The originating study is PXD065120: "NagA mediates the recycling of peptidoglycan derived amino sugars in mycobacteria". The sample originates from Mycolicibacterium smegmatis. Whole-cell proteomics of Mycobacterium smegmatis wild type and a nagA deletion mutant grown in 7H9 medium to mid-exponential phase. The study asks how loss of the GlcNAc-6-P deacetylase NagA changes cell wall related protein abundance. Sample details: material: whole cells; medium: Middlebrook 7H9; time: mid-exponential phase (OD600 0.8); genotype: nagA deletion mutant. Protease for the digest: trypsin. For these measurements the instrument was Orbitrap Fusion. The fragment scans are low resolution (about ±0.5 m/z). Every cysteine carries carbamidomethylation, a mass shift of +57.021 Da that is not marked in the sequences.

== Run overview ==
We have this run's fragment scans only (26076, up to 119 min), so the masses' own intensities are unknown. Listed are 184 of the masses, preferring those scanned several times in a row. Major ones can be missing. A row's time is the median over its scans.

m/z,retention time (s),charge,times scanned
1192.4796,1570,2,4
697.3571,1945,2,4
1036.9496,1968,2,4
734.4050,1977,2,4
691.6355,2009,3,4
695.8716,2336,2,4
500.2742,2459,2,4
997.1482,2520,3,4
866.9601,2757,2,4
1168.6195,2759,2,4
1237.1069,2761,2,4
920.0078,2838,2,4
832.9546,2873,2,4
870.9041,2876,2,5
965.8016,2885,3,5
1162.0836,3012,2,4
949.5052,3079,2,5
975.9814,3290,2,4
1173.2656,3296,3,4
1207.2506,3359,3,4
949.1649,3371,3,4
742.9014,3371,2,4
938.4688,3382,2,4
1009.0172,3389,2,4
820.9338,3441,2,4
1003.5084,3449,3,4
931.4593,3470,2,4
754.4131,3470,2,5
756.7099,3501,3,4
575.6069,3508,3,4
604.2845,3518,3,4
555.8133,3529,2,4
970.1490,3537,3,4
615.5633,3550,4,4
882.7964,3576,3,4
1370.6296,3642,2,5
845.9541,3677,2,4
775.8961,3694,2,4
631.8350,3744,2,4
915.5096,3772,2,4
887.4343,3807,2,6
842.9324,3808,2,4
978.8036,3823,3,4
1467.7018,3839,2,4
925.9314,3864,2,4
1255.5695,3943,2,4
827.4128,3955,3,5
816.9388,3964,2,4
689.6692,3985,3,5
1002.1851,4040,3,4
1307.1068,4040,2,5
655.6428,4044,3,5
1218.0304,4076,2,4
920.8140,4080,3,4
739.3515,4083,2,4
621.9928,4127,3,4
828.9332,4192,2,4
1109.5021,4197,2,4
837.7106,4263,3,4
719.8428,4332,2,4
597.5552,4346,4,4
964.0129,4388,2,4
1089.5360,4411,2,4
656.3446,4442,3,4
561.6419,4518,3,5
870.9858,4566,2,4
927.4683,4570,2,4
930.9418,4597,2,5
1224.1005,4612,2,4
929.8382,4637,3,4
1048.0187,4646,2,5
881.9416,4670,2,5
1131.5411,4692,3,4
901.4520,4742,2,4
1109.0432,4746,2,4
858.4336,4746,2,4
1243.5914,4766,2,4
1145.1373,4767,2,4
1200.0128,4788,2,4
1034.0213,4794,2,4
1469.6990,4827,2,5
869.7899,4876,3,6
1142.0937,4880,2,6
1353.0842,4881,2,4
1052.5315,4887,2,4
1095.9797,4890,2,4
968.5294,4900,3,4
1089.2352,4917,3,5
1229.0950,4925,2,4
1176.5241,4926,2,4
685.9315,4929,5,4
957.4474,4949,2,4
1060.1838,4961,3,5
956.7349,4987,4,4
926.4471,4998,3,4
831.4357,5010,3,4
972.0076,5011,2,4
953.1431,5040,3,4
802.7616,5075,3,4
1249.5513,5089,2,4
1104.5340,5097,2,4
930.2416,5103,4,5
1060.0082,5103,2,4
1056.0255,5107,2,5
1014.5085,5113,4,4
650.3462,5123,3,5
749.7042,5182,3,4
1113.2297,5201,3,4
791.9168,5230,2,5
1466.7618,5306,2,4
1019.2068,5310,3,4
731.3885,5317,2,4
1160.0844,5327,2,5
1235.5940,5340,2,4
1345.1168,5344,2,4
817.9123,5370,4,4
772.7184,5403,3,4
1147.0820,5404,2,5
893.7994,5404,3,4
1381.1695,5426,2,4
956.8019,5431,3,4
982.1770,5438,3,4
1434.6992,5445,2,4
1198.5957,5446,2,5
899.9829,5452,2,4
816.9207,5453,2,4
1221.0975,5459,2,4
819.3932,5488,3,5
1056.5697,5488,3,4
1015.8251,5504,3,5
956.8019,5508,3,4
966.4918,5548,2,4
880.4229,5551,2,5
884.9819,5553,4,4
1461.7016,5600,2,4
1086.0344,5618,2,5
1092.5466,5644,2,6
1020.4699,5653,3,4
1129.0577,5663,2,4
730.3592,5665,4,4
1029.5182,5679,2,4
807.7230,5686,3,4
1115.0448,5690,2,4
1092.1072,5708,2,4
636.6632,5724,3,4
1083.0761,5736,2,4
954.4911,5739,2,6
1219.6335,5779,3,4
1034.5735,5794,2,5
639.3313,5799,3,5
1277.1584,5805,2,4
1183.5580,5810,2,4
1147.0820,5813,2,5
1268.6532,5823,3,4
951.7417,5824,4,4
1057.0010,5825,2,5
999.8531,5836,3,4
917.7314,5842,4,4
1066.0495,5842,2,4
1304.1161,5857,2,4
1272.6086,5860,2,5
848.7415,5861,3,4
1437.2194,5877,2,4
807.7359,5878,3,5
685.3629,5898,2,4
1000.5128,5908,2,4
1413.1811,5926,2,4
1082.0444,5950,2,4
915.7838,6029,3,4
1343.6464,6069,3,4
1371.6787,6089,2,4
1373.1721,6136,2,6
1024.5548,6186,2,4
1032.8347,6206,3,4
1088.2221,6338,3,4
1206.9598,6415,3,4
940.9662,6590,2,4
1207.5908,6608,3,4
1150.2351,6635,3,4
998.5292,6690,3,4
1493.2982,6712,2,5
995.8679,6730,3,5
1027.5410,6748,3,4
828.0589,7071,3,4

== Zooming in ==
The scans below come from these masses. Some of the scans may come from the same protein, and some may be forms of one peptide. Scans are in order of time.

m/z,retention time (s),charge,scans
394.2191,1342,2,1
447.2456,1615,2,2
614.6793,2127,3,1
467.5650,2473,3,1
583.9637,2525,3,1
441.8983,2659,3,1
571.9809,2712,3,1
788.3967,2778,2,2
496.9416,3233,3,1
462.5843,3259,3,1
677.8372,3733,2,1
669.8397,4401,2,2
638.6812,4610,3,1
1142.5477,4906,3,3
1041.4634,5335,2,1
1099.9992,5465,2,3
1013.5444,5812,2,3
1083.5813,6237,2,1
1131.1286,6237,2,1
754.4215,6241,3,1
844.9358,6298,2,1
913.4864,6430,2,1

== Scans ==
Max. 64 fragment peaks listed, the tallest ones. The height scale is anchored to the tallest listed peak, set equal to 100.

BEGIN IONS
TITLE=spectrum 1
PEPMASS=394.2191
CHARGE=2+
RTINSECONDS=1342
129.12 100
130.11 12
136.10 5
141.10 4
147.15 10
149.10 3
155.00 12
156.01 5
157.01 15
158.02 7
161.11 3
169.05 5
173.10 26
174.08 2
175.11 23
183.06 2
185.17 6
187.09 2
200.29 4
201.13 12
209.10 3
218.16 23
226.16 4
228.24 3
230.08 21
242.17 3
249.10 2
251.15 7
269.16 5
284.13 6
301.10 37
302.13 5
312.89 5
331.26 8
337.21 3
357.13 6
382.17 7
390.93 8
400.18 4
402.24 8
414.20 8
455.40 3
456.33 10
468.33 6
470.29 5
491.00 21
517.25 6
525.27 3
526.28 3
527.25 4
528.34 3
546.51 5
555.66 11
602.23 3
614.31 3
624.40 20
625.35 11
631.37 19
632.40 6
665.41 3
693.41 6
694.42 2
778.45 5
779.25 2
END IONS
Top hit: GVNDAIAK (0.99)
Interpreted peaks:
y1	147.15
y2	218.16
y3	331.26
y4	402.24
y5	517.25
y6	631.37
b2	157.01
y2-NH3	201.13
y6-NH3	614.31
b7-NH3	624.40
a2	129.12
b7-NH3 isotope	625.35
y6 isotope	632.40

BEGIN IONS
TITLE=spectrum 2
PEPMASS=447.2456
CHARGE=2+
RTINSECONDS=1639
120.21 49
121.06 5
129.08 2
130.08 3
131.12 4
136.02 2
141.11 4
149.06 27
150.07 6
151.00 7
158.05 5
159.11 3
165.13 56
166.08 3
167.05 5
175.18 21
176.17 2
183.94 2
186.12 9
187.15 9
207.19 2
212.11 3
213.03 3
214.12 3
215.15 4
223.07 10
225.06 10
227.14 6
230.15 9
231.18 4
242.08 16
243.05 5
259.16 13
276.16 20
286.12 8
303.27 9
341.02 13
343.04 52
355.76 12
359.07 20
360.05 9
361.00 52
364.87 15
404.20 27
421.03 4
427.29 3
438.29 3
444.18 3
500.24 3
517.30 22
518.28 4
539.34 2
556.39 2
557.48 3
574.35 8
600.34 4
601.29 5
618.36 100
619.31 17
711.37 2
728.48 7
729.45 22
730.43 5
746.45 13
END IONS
Top hit: FQTLTQR (0.99)
Interpreted peaks:
y1	175.18
y2	303.27
y3	404.20
y4	517.30
y5	618.36
y6	746.45
b2	276.16
y5-H2O	600.34
y6-H2O	728.48
y6-NH3	729.45
y6-H2O²⁺	364.87
b2-NH3	259.16
b5-NH3	574.35
p-H2O²⁺	438.29
y4 isotope	518.28
y5 isotope	619.31
y6-NH3 isotope	730.43

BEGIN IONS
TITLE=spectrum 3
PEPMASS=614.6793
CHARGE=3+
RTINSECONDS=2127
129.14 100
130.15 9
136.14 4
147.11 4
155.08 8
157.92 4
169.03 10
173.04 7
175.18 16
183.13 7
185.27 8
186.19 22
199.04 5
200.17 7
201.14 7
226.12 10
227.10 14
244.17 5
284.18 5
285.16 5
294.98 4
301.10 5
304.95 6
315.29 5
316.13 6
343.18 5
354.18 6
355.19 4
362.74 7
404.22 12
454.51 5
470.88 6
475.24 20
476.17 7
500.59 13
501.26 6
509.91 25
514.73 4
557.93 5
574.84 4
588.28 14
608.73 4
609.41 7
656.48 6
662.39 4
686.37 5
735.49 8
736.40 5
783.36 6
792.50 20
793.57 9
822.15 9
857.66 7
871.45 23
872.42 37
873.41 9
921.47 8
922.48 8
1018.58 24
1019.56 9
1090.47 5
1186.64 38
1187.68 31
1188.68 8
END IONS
Top hit: KATAVGKPAPEGFLAAASR (0.99)
Interpreted peaks:
y1	175.18
y4	404.22
y5	475.24
y6	588.28
y8	792.50
y10	1018.58
y10²⁺	509.91
y12	1186.64
y14²⁺	686.37
y17²⁺	822.15
y18²⁺	857.66
b2	200.17
b3	301.10
b7	656.48
y2-H2O	244.17
y3-H2O	315.29
y3-NH3	316.13
b2-NH3	183.13
b3-NH3	284.18
b4-H2O	354.18
y5 isotope	476.17
y8 isotope	793.57
y10 isotope	1019.56
y12 isotope	1187.68

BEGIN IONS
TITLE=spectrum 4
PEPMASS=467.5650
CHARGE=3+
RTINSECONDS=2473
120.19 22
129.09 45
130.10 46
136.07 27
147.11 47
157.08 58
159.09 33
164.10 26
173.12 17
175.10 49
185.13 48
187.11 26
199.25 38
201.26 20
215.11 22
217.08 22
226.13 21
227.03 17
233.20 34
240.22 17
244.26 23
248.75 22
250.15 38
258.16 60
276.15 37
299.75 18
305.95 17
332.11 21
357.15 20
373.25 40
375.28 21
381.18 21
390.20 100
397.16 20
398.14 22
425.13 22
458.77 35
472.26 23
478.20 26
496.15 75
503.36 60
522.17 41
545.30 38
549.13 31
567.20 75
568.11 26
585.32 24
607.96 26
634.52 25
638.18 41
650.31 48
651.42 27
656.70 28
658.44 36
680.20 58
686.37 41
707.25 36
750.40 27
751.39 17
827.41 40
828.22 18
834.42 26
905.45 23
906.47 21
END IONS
Top hit: AN(+0.98)GDHAAIFLNEK (0.98)
Interpreted peaks:
y1	147.11
y2	276.15
y3	390.20
y4	503.36
y5	650.31
y7	834.42
y8	905.45
y9²⁺	522.17
y11²⁺	607.96
b2	187.11
b5	496.15
b5²⁺	248.75
b6	567.20
b7	638.18
y1-H2O	129.09
b3-H2O	226.13
b5-H2O	478.20
a2	159.09
immonium F	120.19
b6 isotope	568.11

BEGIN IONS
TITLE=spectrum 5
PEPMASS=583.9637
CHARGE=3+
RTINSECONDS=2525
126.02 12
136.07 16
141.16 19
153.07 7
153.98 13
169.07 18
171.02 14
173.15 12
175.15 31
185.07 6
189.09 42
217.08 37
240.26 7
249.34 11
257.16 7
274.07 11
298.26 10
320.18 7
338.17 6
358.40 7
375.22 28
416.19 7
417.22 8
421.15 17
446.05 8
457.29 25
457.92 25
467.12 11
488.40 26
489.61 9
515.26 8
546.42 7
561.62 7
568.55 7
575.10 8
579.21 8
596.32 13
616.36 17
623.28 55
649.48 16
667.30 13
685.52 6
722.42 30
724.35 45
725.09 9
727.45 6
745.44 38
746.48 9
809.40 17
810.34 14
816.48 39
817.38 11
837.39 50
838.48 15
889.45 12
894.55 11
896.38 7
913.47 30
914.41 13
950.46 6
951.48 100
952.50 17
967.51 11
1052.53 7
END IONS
Top hit: EAHEEAGLPAEQLTVR (0.99)
Interpreted peaks:
y1	175.15
y2	274.07
y3	375.22
y4	488.40
y5	616.36
y6	745.44
y7	816.48
y8	913.47
y8²⁺	457.29
b3	338.17
b4	467.12
b5	596.32
b6	667.30
b7	724.35
b8	837.39
y2-NH3	257.16
y6-H2O	727.45
b3-H2O	320.18
a2	173.15
b12-H2O²⁺ or b12-NH3²⁺	623.28
y6 isotope	746.48
y7 isotope	817.38
b8 isotope	838.48
y8 isotope	914.41

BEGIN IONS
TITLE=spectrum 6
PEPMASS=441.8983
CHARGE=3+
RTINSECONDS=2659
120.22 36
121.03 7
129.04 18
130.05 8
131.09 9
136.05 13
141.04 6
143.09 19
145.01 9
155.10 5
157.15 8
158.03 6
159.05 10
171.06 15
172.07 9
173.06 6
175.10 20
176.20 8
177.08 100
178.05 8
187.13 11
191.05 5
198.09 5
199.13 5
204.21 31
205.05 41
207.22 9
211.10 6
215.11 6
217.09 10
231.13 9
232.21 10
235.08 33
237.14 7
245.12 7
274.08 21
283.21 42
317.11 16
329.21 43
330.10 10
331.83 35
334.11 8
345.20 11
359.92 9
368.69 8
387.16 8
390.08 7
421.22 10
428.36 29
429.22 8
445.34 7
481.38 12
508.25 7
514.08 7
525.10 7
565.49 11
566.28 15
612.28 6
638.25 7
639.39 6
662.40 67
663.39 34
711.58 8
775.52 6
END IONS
Top hit: GFASGELPHVPGR (0.99)
Interpreted peaks:
y1	175.10
y2	232.21
y3	329.21
y4	428.36
y5	565.49
y5²⁺	283.21
y7	775.52
y9²⁺	481.38
y10²⁺	525.10
b2	205.05
y1-H2O	157.15
b2-H2O	187.13
b4-H2O	345.20
b12-H2O²⁺	566.28
a2	177.08
y6²⁺ or b7²⁺	331.83
y6 or b7	662.40
immonium F	120.22
y4 isotope	429.22

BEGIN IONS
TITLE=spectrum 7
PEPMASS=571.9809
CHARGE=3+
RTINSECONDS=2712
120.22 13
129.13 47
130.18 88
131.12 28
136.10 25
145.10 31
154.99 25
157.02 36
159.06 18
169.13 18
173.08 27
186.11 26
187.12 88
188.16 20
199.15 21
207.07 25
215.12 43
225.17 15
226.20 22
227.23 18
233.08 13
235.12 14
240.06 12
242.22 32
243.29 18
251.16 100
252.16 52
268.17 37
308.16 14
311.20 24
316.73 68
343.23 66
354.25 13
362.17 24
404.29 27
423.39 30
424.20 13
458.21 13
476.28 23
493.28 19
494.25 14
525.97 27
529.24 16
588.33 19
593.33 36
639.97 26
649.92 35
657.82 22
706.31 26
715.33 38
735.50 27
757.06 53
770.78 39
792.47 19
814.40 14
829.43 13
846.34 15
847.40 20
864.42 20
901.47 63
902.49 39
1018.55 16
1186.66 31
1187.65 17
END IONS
Compared with scan 3, this peptide measures about 128.10 Da lighter. The peaks in common include that scan's y4, y6, y8, y10 and y12. Shifted by that mass: scan 3's b3 to 173.08 (b2 here).
Top hit: ATAVGKPAPEGFLAAASR (0.99)
Interpreted peaks:
y4	404.29
y6	588.33
y7	735.50
y8	792.47
y10	1018.55
y12	1186.66
y13²⁺	657.82
b2	173.08
b4	343.23
b17²⁺	770.78
y1-H2O	157.02
b3-H2O	226.20
a2	145.10
y14³⁺ or y5-NH3	458.21
immonium F	120.22
y12 isotope	1187.65

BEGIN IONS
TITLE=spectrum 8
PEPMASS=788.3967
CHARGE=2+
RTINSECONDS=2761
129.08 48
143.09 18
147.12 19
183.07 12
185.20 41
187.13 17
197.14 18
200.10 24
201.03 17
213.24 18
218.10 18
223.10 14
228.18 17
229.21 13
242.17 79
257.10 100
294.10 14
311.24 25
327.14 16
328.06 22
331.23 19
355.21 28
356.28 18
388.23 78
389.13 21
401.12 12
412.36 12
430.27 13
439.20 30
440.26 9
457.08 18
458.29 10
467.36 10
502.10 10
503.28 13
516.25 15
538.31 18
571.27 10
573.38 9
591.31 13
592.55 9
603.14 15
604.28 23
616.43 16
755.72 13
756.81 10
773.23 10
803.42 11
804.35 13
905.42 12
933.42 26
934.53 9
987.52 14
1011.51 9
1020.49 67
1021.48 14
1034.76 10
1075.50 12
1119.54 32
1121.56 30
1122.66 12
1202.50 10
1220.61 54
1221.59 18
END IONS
Top hit: GAQVTVSSDDADVLAK (0.99)
Interpreted peaks:
y1	147.12
y2	218.10
y3	331.23
y4	430.27
y6	616.43
y9	933.42
y9²⁺	467.36
y10	1020.49
y11	1119.54
y12	1220.61
b2	129.08
b3	257.10
y2-H2O	200.10
y4-H2O	412.36
b5-H2O	439.20
b6-H2O	538.31
y9 isotope	934.53
y10 isotope	1021.48
y12 isotope	1221.59

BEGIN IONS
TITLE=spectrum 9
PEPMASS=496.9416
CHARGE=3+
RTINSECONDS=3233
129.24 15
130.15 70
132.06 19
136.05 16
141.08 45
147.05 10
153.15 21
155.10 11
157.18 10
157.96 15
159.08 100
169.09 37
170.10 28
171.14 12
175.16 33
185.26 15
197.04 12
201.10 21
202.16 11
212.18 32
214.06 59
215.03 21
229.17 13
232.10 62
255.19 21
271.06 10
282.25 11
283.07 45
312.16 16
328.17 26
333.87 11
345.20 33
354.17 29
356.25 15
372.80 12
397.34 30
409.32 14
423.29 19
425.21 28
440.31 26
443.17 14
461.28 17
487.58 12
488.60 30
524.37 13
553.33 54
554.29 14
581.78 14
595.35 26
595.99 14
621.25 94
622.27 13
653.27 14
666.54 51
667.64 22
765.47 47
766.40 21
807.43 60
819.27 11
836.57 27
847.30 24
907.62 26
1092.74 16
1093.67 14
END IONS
Top hit: APMPGGAAAVLLQHR (0.99)
Interpreted peaks:
y1	175.16
y2	312.16
y3	440.31
y4	553.33
y5	666.54
y5²⁺	333.87
y6	765.47
y7	836.57
y8	907.62
y11	1092.74
y12²⁺	595.35
b2	169.09
b8	653.27
y3-NH3	423.29
a2	141.08
b4 or y12³⁺	397.34
y4 isotope	554.29
y5 isotope	667.64
y6 isotope	766.40
y11 isotope	1093.67

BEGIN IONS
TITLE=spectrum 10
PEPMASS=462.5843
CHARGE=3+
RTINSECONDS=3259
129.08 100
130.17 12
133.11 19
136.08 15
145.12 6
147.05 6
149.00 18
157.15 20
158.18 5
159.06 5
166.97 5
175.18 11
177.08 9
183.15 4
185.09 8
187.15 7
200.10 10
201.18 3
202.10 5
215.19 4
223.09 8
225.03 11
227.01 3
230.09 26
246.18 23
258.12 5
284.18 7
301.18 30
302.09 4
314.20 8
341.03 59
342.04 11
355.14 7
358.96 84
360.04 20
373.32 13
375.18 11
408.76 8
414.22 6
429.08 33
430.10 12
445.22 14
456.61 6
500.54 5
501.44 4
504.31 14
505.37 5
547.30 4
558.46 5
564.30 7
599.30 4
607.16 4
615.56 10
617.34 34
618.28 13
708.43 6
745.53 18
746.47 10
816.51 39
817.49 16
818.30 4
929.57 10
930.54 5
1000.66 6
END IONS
Against scan 1, this peptide measures about 598.31 Da heavier. Recurring here: that scan's b2. Moved by the same mass: scan 1's y1 to 745.53 (y6 here), y2 to 816.51 (y7 here), y3 to 929.57 (y8 here), y4 to 1000.66 (y9 here).
Top hit: GVNDAIAKLEEAR (0.99)
Interpreted peaks:
y1	175.18
y2	246.18
y3	375.18
y4	504.31
y5	617.34
y6	745.53
y6²⁺	373.32
y7	816.51
y7²⁺	408.76
y8	929.57
y9	1000.66
y10²⁺	558.46
y11²⁺	615.56
b2	157.15
b3²⁺	136.08
y5-H2O	599.30
a2	129.08
y4 isotope	505.37
y5 isotope	618.28
y6 isotope	746.47
y7 isotope	817.49
y8 isotope	930.54

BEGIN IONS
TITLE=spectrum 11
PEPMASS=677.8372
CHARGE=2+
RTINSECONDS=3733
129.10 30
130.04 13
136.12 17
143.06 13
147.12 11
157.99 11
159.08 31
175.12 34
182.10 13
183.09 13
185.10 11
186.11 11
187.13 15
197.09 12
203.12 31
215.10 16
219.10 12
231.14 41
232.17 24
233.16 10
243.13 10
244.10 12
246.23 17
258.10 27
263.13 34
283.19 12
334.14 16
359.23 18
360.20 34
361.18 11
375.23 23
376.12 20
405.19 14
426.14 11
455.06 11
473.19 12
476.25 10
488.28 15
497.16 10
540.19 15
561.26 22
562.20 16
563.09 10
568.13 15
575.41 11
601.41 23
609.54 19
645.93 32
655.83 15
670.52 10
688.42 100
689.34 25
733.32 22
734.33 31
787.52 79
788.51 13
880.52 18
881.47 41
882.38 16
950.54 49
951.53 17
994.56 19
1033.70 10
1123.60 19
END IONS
Top hit: AADM(+15.99)YVSLELAR (0.99)
Interpreted peaks:
y1	175.12
y2	246.23
y3	359.23
y4	488.28
y5	601.41
y6	688.42
y7	787.52
y8	950.54
b2	143.06
b3	258.10
b4	405.19
b5	568.13
a5	540.19
immonium Y	136.12
y6 isotope	689.34
y7 isotope	788.51
y8 isotope	951.53

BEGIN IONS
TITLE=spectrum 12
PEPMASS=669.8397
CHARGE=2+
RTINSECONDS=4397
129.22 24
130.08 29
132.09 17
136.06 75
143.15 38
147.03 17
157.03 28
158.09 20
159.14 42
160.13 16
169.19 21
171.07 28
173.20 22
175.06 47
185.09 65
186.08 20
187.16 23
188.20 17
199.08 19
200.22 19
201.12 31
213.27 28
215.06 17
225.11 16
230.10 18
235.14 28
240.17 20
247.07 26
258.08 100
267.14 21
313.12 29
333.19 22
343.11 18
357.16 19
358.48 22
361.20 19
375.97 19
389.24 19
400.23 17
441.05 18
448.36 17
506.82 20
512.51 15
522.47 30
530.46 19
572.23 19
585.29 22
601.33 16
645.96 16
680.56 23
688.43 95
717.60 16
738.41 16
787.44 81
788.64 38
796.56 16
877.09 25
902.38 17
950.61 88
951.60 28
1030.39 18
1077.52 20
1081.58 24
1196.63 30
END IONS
Relative to scan 11, this peptide measures about 16.00 Da lighter. Recurring here: scan 11's b2, b3, y1, y5, y6, y7 and y8. Moved by the same mass: scan 11's b4 to 389.24.
Top hit: AADMYVSLELAR (0.99)
Interpreted peaks:
y1	175.06
y5	601.33
y6	688.43
y7	787.44
y8	950.61
y9	1081.58
y10	1196.63
b2	143.15
b3	258.08
b4	389.24
b7	738.41
y1-H2O	157.03
b3-H2O	240.17
a3	230.10
a4	361.20
immonium Y	136.06
y7 isotope	788.64
y8 isotope	951.60

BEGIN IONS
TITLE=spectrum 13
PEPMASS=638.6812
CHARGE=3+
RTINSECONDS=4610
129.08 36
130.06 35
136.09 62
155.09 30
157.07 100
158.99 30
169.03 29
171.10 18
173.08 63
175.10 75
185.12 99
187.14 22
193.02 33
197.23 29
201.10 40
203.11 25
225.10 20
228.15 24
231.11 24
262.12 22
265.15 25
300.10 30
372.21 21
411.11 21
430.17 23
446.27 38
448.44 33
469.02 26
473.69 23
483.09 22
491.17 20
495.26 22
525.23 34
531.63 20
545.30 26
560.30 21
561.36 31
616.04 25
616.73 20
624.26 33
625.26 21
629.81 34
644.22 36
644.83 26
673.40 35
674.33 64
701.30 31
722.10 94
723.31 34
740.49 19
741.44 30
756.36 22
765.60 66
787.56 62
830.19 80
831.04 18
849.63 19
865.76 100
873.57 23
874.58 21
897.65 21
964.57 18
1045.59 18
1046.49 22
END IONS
Top hit: ALAEELGAVVISTDDVRR (0.99)
Interpreted peaks:
y1	175.10
y4	545.30
y11²⁺	616.04
y11³⁺	411.11
y12²⁺	644.22
y13²⁺	701.30
y14²⁺	765.60
y15²⁺	830.19
y16²⁺	865.76
b2	185.12
a3	228.15
a2 or y1-H2O	157.07
y3 or y12³⁺	430.17

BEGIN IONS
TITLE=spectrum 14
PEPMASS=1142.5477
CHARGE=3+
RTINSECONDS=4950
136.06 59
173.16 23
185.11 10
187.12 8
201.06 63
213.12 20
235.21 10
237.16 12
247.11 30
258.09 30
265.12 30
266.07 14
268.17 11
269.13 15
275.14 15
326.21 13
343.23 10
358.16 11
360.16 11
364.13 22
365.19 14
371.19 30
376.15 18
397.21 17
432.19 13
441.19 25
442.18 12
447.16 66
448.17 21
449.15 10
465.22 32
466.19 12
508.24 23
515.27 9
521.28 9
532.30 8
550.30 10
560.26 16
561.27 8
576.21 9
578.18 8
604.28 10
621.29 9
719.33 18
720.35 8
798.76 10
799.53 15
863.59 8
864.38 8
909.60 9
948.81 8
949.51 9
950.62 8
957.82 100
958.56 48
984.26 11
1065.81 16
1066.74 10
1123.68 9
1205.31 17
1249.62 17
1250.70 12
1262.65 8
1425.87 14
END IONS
Top hit: AEYTLPDLDYDYGALEPHISGQINELHHSK (0.90)
Interpreted peaks:
y3	371.19
y4	508.24
y5	621.29
y11	1249.62
y15²⁺	863.59
y15³⁺	576.21
y18²⁺	984.26
y19²⁺	1065.81
b2	201.06
b3	364.13
b4	465.22
b5	578.18
y5-NH3	604.28
b4-H2O	447.16
b5-H2O	560.26
a2	173.16
a5	550.30
immonium Y	136.06
b4-H2O isotope	448.17
b4 isotope	466.19
y11 isotope	1250.70

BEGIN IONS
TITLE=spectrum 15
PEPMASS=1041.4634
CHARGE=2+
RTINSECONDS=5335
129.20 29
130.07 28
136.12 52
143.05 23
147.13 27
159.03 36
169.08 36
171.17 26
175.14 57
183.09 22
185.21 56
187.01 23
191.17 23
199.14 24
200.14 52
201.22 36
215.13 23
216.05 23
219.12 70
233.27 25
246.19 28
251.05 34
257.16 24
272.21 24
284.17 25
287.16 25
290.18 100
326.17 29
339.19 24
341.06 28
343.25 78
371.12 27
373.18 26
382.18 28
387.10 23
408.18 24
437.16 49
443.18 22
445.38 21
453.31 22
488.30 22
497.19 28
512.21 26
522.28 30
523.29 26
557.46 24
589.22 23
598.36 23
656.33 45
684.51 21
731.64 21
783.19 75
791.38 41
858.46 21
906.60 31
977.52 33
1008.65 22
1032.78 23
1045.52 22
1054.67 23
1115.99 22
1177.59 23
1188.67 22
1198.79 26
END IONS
Top hit: SMAFYASM(+15.99)SIADGEFDPVK (0.99)
Interpreted peaks:
y1	147.13
y2	246.19
y3	343.25
y7	791.38
y8	906.60
y9	977.52
y11	1177.59
b2	219.12
b3	290.18
b4	437.16
y1-H2O	129.20
b3-H2O	272.21
a2	191.17
p-H2O²⁺	1032.78
immonium Y	136.12

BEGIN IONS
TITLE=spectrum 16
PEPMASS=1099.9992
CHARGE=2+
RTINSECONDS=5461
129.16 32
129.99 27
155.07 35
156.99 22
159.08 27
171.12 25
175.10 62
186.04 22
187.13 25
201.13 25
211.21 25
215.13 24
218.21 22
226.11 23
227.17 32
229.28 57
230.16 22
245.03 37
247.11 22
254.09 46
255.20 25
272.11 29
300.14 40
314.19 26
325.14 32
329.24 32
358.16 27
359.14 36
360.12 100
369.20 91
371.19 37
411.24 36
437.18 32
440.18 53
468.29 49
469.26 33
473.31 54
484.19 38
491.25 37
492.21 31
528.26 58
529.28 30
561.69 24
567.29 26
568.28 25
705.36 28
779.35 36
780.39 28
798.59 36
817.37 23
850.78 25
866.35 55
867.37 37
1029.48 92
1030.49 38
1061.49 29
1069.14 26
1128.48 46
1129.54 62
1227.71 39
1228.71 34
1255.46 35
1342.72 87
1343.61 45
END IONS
Top hit: IDEDMPGVDVVYSSEFSGPR (0.99)
Interpreted peaks:
y1	175.10
y2	272.11
y3	329.24
y7	779.35
y8	866.35
y9	1029.48
y10	1128.48
y11	1227.71
y12	1342.72
y15²⁺	798.59
b2	229.28
b3	358.16
b4	473.31
b2-H2O	211.21
a2	201.13
y8 isotope	867.37
y9 isotope	1030.49
y11 isotope	1228.71
y12 isotope	1343.61

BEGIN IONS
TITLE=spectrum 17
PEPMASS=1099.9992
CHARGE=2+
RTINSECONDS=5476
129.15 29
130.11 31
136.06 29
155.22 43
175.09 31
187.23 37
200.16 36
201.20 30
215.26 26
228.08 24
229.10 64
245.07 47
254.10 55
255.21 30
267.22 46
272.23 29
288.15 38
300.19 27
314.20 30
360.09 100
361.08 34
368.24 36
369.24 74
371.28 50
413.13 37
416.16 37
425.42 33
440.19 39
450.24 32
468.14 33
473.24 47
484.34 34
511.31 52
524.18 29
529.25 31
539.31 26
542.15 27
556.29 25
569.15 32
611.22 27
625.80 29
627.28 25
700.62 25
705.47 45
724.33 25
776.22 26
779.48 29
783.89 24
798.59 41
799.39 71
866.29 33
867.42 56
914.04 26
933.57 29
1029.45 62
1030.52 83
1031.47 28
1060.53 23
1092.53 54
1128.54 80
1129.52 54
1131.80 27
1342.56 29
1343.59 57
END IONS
Same precursor as scan 16 and at about the same time. Recurring here: that scan's y1, y2, y7, y8, y9, y10, y12 and y15²⁺.
Top hit: IDEDMPGVDVVYSSEFSGPR (0.99)
Interpreted peaks:
y1	175.09
y2	272.23
y4	416.16
y7	779.48
y8	866.29
y9	1029.45
y10	1128.54
y12	1342.56
y15²⁺	798.59
b2	229.10
b4	473.24
y2-H2O	254.10
immonium Y	136.06
y10 isotope	1129.52

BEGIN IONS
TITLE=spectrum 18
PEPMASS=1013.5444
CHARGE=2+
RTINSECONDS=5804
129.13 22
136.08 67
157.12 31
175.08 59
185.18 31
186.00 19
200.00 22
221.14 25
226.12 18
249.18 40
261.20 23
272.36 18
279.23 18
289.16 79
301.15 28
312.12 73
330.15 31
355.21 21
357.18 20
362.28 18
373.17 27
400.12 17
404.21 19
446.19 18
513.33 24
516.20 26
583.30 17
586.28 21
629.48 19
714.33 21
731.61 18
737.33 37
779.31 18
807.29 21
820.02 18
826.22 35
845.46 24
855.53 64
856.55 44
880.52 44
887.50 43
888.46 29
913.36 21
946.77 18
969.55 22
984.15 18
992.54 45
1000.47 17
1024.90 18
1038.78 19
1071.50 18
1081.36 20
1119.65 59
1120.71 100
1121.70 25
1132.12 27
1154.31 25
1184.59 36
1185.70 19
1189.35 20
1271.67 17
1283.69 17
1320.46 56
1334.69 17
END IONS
Top hit: LQDSGIEVLAIPASELGTGR (0.90)
Interpreted peaks:
y1	175.08
y9	887.50
y10	1000.47
y11	1071.50
y12	1184.59
y13	1283.69
b3	357.18
y1-H2O	157.12
y4-NH3	373.17
a6	586.28
y9 isotope	888.46
y12 isotope	1185.70

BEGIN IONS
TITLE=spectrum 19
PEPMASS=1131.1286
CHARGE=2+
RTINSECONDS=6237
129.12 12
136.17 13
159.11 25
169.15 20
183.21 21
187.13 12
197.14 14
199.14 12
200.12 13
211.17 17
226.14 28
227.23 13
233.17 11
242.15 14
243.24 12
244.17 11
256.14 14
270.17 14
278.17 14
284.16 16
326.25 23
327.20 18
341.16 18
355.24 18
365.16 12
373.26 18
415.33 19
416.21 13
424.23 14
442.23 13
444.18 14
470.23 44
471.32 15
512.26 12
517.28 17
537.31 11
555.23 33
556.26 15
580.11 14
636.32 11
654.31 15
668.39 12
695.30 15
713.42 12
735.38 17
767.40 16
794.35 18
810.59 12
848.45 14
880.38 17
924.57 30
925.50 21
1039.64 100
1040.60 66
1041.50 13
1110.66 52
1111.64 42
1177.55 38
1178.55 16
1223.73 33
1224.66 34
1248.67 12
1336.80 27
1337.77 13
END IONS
Top hit: SAPVEGGDVLLLAPGVVAVGVGER (0.90)
Interpreted peaks:
y5	517.28
y11	1039.64
y12	1110.66
y13	1223.73
y14	1336.80
b2	159.11
b3	256.14
b4	355.24
b8	713.42
y4-H2O	442.23
y10-H2O	924.57
b8-H2O	695.30
b9-H2O	794.35
y11 isotope	1040.60
y12 isotope	1111.64
y14 isotope	1337.77

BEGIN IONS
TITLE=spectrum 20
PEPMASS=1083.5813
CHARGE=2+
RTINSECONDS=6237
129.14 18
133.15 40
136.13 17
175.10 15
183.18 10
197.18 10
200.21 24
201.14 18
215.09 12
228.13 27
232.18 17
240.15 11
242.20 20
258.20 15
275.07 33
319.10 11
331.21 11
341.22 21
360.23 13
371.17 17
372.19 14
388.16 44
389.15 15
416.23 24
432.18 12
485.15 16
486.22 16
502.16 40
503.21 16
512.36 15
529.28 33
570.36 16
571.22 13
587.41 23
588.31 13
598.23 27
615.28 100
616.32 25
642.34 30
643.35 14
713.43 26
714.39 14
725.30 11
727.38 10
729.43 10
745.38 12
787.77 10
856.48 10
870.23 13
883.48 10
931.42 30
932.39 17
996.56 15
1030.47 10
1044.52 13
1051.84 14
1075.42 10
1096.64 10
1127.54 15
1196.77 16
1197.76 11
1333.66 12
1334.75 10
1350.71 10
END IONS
Top hit: SLFDDALAHTVLAVPIAQER (0.99)
Interpreted peaks:
y1	175.10
y3	432.18
y6	713.43
y8	883.48
y9	996.56
y11	1196.77
y12	1333.66
y4-H2O	485.15
y4-NH3	486.22
y5-H2O	598.23
b2-H2O	183.18
y6 isotope	714.39
y11 isotope	1197.76
y12 isotope	1334.75

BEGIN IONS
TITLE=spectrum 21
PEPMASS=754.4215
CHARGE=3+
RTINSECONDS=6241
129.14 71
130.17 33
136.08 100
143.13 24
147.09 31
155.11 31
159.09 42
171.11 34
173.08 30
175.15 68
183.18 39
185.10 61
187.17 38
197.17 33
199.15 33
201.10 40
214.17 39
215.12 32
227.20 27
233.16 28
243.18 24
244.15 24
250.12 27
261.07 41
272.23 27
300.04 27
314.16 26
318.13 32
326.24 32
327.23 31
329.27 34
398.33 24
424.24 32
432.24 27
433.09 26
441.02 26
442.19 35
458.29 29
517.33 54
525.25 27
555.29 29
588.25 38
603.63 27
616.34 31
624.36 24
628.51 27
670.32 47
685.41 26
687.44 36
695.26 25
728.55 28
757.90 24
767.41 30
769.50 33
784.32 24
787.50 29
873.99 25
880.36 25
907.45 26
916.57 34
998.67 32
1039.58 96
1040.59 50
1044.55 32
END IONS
Same neutral mass as scan 19, at another charge and at about the same time. Recurring here: scan 19's b2, y5 and y11.
Top hit: SAPVEGGDVLLLAPGVVAVGVGER (0.90)
Interpreted peaks:
y1	175.15
y5	517.33
y6	616.34
y7	687.44
y11	1039.58
b2	159.09
b23²⁺	1044.55
b8-H2O	695.26
b10-H2O	907.45
y11 isotope	1040.59

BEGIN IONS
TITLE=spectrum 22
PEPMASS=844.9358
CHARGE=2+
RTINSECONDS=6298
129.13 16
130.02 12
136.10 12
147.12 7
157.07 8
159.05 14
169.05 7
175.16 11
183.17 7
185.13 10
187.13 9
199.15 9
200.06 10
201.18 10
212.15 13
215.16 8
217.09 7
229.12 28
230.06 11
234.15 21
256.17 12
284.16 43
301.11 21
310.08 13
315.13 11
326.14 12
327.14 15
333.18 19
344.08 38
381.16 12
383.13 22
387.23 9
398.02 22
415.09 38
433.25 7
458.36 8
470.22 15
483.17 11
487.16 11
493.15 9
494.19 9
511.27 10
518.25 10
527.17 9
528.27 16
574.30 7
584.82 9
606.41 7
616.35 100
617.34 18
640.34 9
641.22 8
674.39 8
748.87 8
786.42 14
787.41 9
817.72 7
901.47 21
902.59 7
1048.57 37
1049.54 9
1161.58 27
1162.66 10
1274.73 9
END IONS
Top hit: NNDALLFDGLPWVSK (0.99)
Interpreted peaks:
y1	147.12
y2	234.15
y3	333.18
y5	616.35
y7	786.42
y8	901.47
y9	1048.57
y10	1161.58
y11	1274.73
b2	229.12
b3	344.08
b4	415.09
b5	528.27
y1-H2O	129.13
y2-NH3	217.09
b2-NH3	212.15
b3-H2O	326.14
b3-NH3	327.14
b5-NH3	511.27
a2	201.18
a4	387.23
immonium W	159.05
y5 isotope	617.34
y7 isotope	787.41
y8 isotope	902.59
y9 isotope	1049.54
y10 isotope	1162.66

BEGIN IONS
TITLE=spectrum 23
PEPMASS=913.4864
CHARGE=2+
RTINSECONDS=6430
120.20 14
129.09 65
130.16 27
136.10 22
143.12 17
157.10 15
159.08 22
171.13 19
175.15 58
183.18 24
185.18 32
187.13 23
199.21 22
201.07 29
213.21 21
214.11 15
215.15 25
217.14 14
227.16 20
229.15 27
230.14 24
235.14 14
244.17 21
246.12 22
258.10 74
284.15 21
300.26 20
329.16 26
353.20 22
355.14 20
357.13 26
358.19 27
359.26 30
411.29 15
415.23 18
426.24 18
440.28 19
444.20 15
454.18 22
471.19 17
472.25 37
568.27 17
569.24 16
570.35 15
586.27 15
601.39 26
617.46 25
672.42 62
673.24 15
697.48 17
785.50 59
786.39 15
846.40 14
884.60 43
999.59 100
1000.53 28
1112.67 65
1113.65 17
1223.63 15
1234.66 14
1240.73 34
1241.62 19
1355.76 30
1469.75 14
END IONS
Top hit: GAEVNDQLDVIAEILAR (0.99)
Interpreted peaks:
y1	175.15
y2	246.12
y3	359.26
y4	472.25
y5	601.39
y6	672.42
y7	785.50
y8	884.60
y9	999.59
y10	1112.67
y11	1240.73
y12	1355.76
y13	1469.75
b2	129.09
b3	258.10
b4	357.13
b5	471.19
b6	586.27
y1-H2O	157.10
y2-NH3	229.15
b5-NH3	454.18
b6-H2O	568.27
a4	329.16
y6 isotope	673.24
y7 isotope	786.39
y9 isotope	1000.53
y10 isotope	1113.65
y11 isotope	1241.62

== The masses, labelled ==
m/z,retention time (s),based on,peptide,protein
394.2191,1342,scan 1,GVNDAIAK,sodA
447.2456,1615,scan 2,FQTLTQR,Acyl-CoA dehydrogenase domain protein (A0R6D7)
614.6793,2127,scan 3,KATAVGKPAPEGFLAAASR,"HAD-superfamily hydrolase, subfamily IIA (I7G2K2)"
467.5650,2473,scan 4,AN(+0.98)GDHAAIFLNEK,sodA
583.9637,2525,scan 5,EAHEEAGLPAEQLTVR,mutT3
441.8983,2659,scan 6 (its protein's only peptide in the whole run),GFASGELPHVPGR,Carnitinyl-CoA dehydratase (A0QUJ1) (rests on one peptide)
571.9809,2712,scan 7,ATAVGKPAPEGFLAAASR,"HAD-superfamily hydrolase, subfamily IIA (I7G2K2)"
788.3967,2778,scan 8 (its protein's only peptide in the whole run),GAQVTVSSDDADVLAK,Phosphocarrier protein HPr (A0QNL2) (rests on one peptide)
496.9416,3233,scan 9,APMPGGAAAVLLQHR,mutT3
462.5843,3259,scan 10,GVNDAIAKLEEAR,sodA
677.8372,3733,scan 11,AADM(+15.99)YVSLELAR,Acyl-CoA dehydrogenase domain protein (A0R6D7)
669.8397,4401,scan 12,AADMYVSLELAR,Acyl-CoA dehydrogenase domain protein (A0R6D7)
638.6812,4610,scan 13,ALAEELGAVVISTDDVRR,Adenylate kinase (A0QZ93)
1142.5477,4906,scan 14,AEYTLPDLDYDYGALEPHISGQINELHHSK,sodA
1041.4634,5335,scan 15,SMAFYASM(+15.99)SIADGEFDPVK,Acyl-CoA dehydrogenase domain protein (A0R6D7)
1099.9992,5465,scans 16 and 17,IDEDMPGVDVVYSSEFSGPR,"HAD-superfamily hydrolase, subfamily IIA (I7G2K2)"
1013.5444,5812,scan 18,LQDSGIEVLAIPASELGTGR,arcA
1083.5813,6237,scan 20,SLFDDALAHTVLAVPIAQER,arcA
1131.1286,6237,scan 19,SAPVEGGDVLLLAPGVVAVGVGER,arcA
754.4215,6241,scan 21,SAPVEGGDVLLLAPGVVAVGVGER,arcA
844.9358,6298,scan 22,NNDALLFDGLPWVSK,arcA
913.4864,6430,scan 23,GAEVNDQLDVIAEILAR,Adenylate kinase (A0QZ93)

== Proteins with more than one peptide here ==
- Scans 1, 4, 10 and 14: 4 peptides of Superoxide dismutase [Mn] (sodA, A0R652). These scans cover residues 2-31 and 39-64 of its 207 residues.
- Scans 2, 11, 12 and 15: 3 peptides of Acyl-CoA dehydrogenase domain protein (MSMEG_6512, A0R6D7). These scans cover residues 262-299 of its 369 residues.
- Scans 3, 7, 16 and 17: 3 peptides of HAD-superfamily hydrolase, subfamily IIA (MSMEI_0846, I7G2K2). These scans cover residues 96-115 and 183-201 of its 271 residues.
- Scans 5 and 9: 2 peptides of Mutator protein MutT3 (MutT/nudix family) (mutT3, I7FED3). These scans cover residues 30-44 and 74-89 of its 167 residues.
- Scans 13 and 23: 2 peptides of Adenylate kinase (MSMEG_3942, A0QZ93). These scans cover residues 115-131 and 341-358 of its 498 residues.
- Scans 18, 19, 20, 21 and 22: 4 peptides of Arginine deiminase (arcA, I7GE59). These scans cover residues 34-48, 210-233, 245-264 and 368-387 of its 402 residues.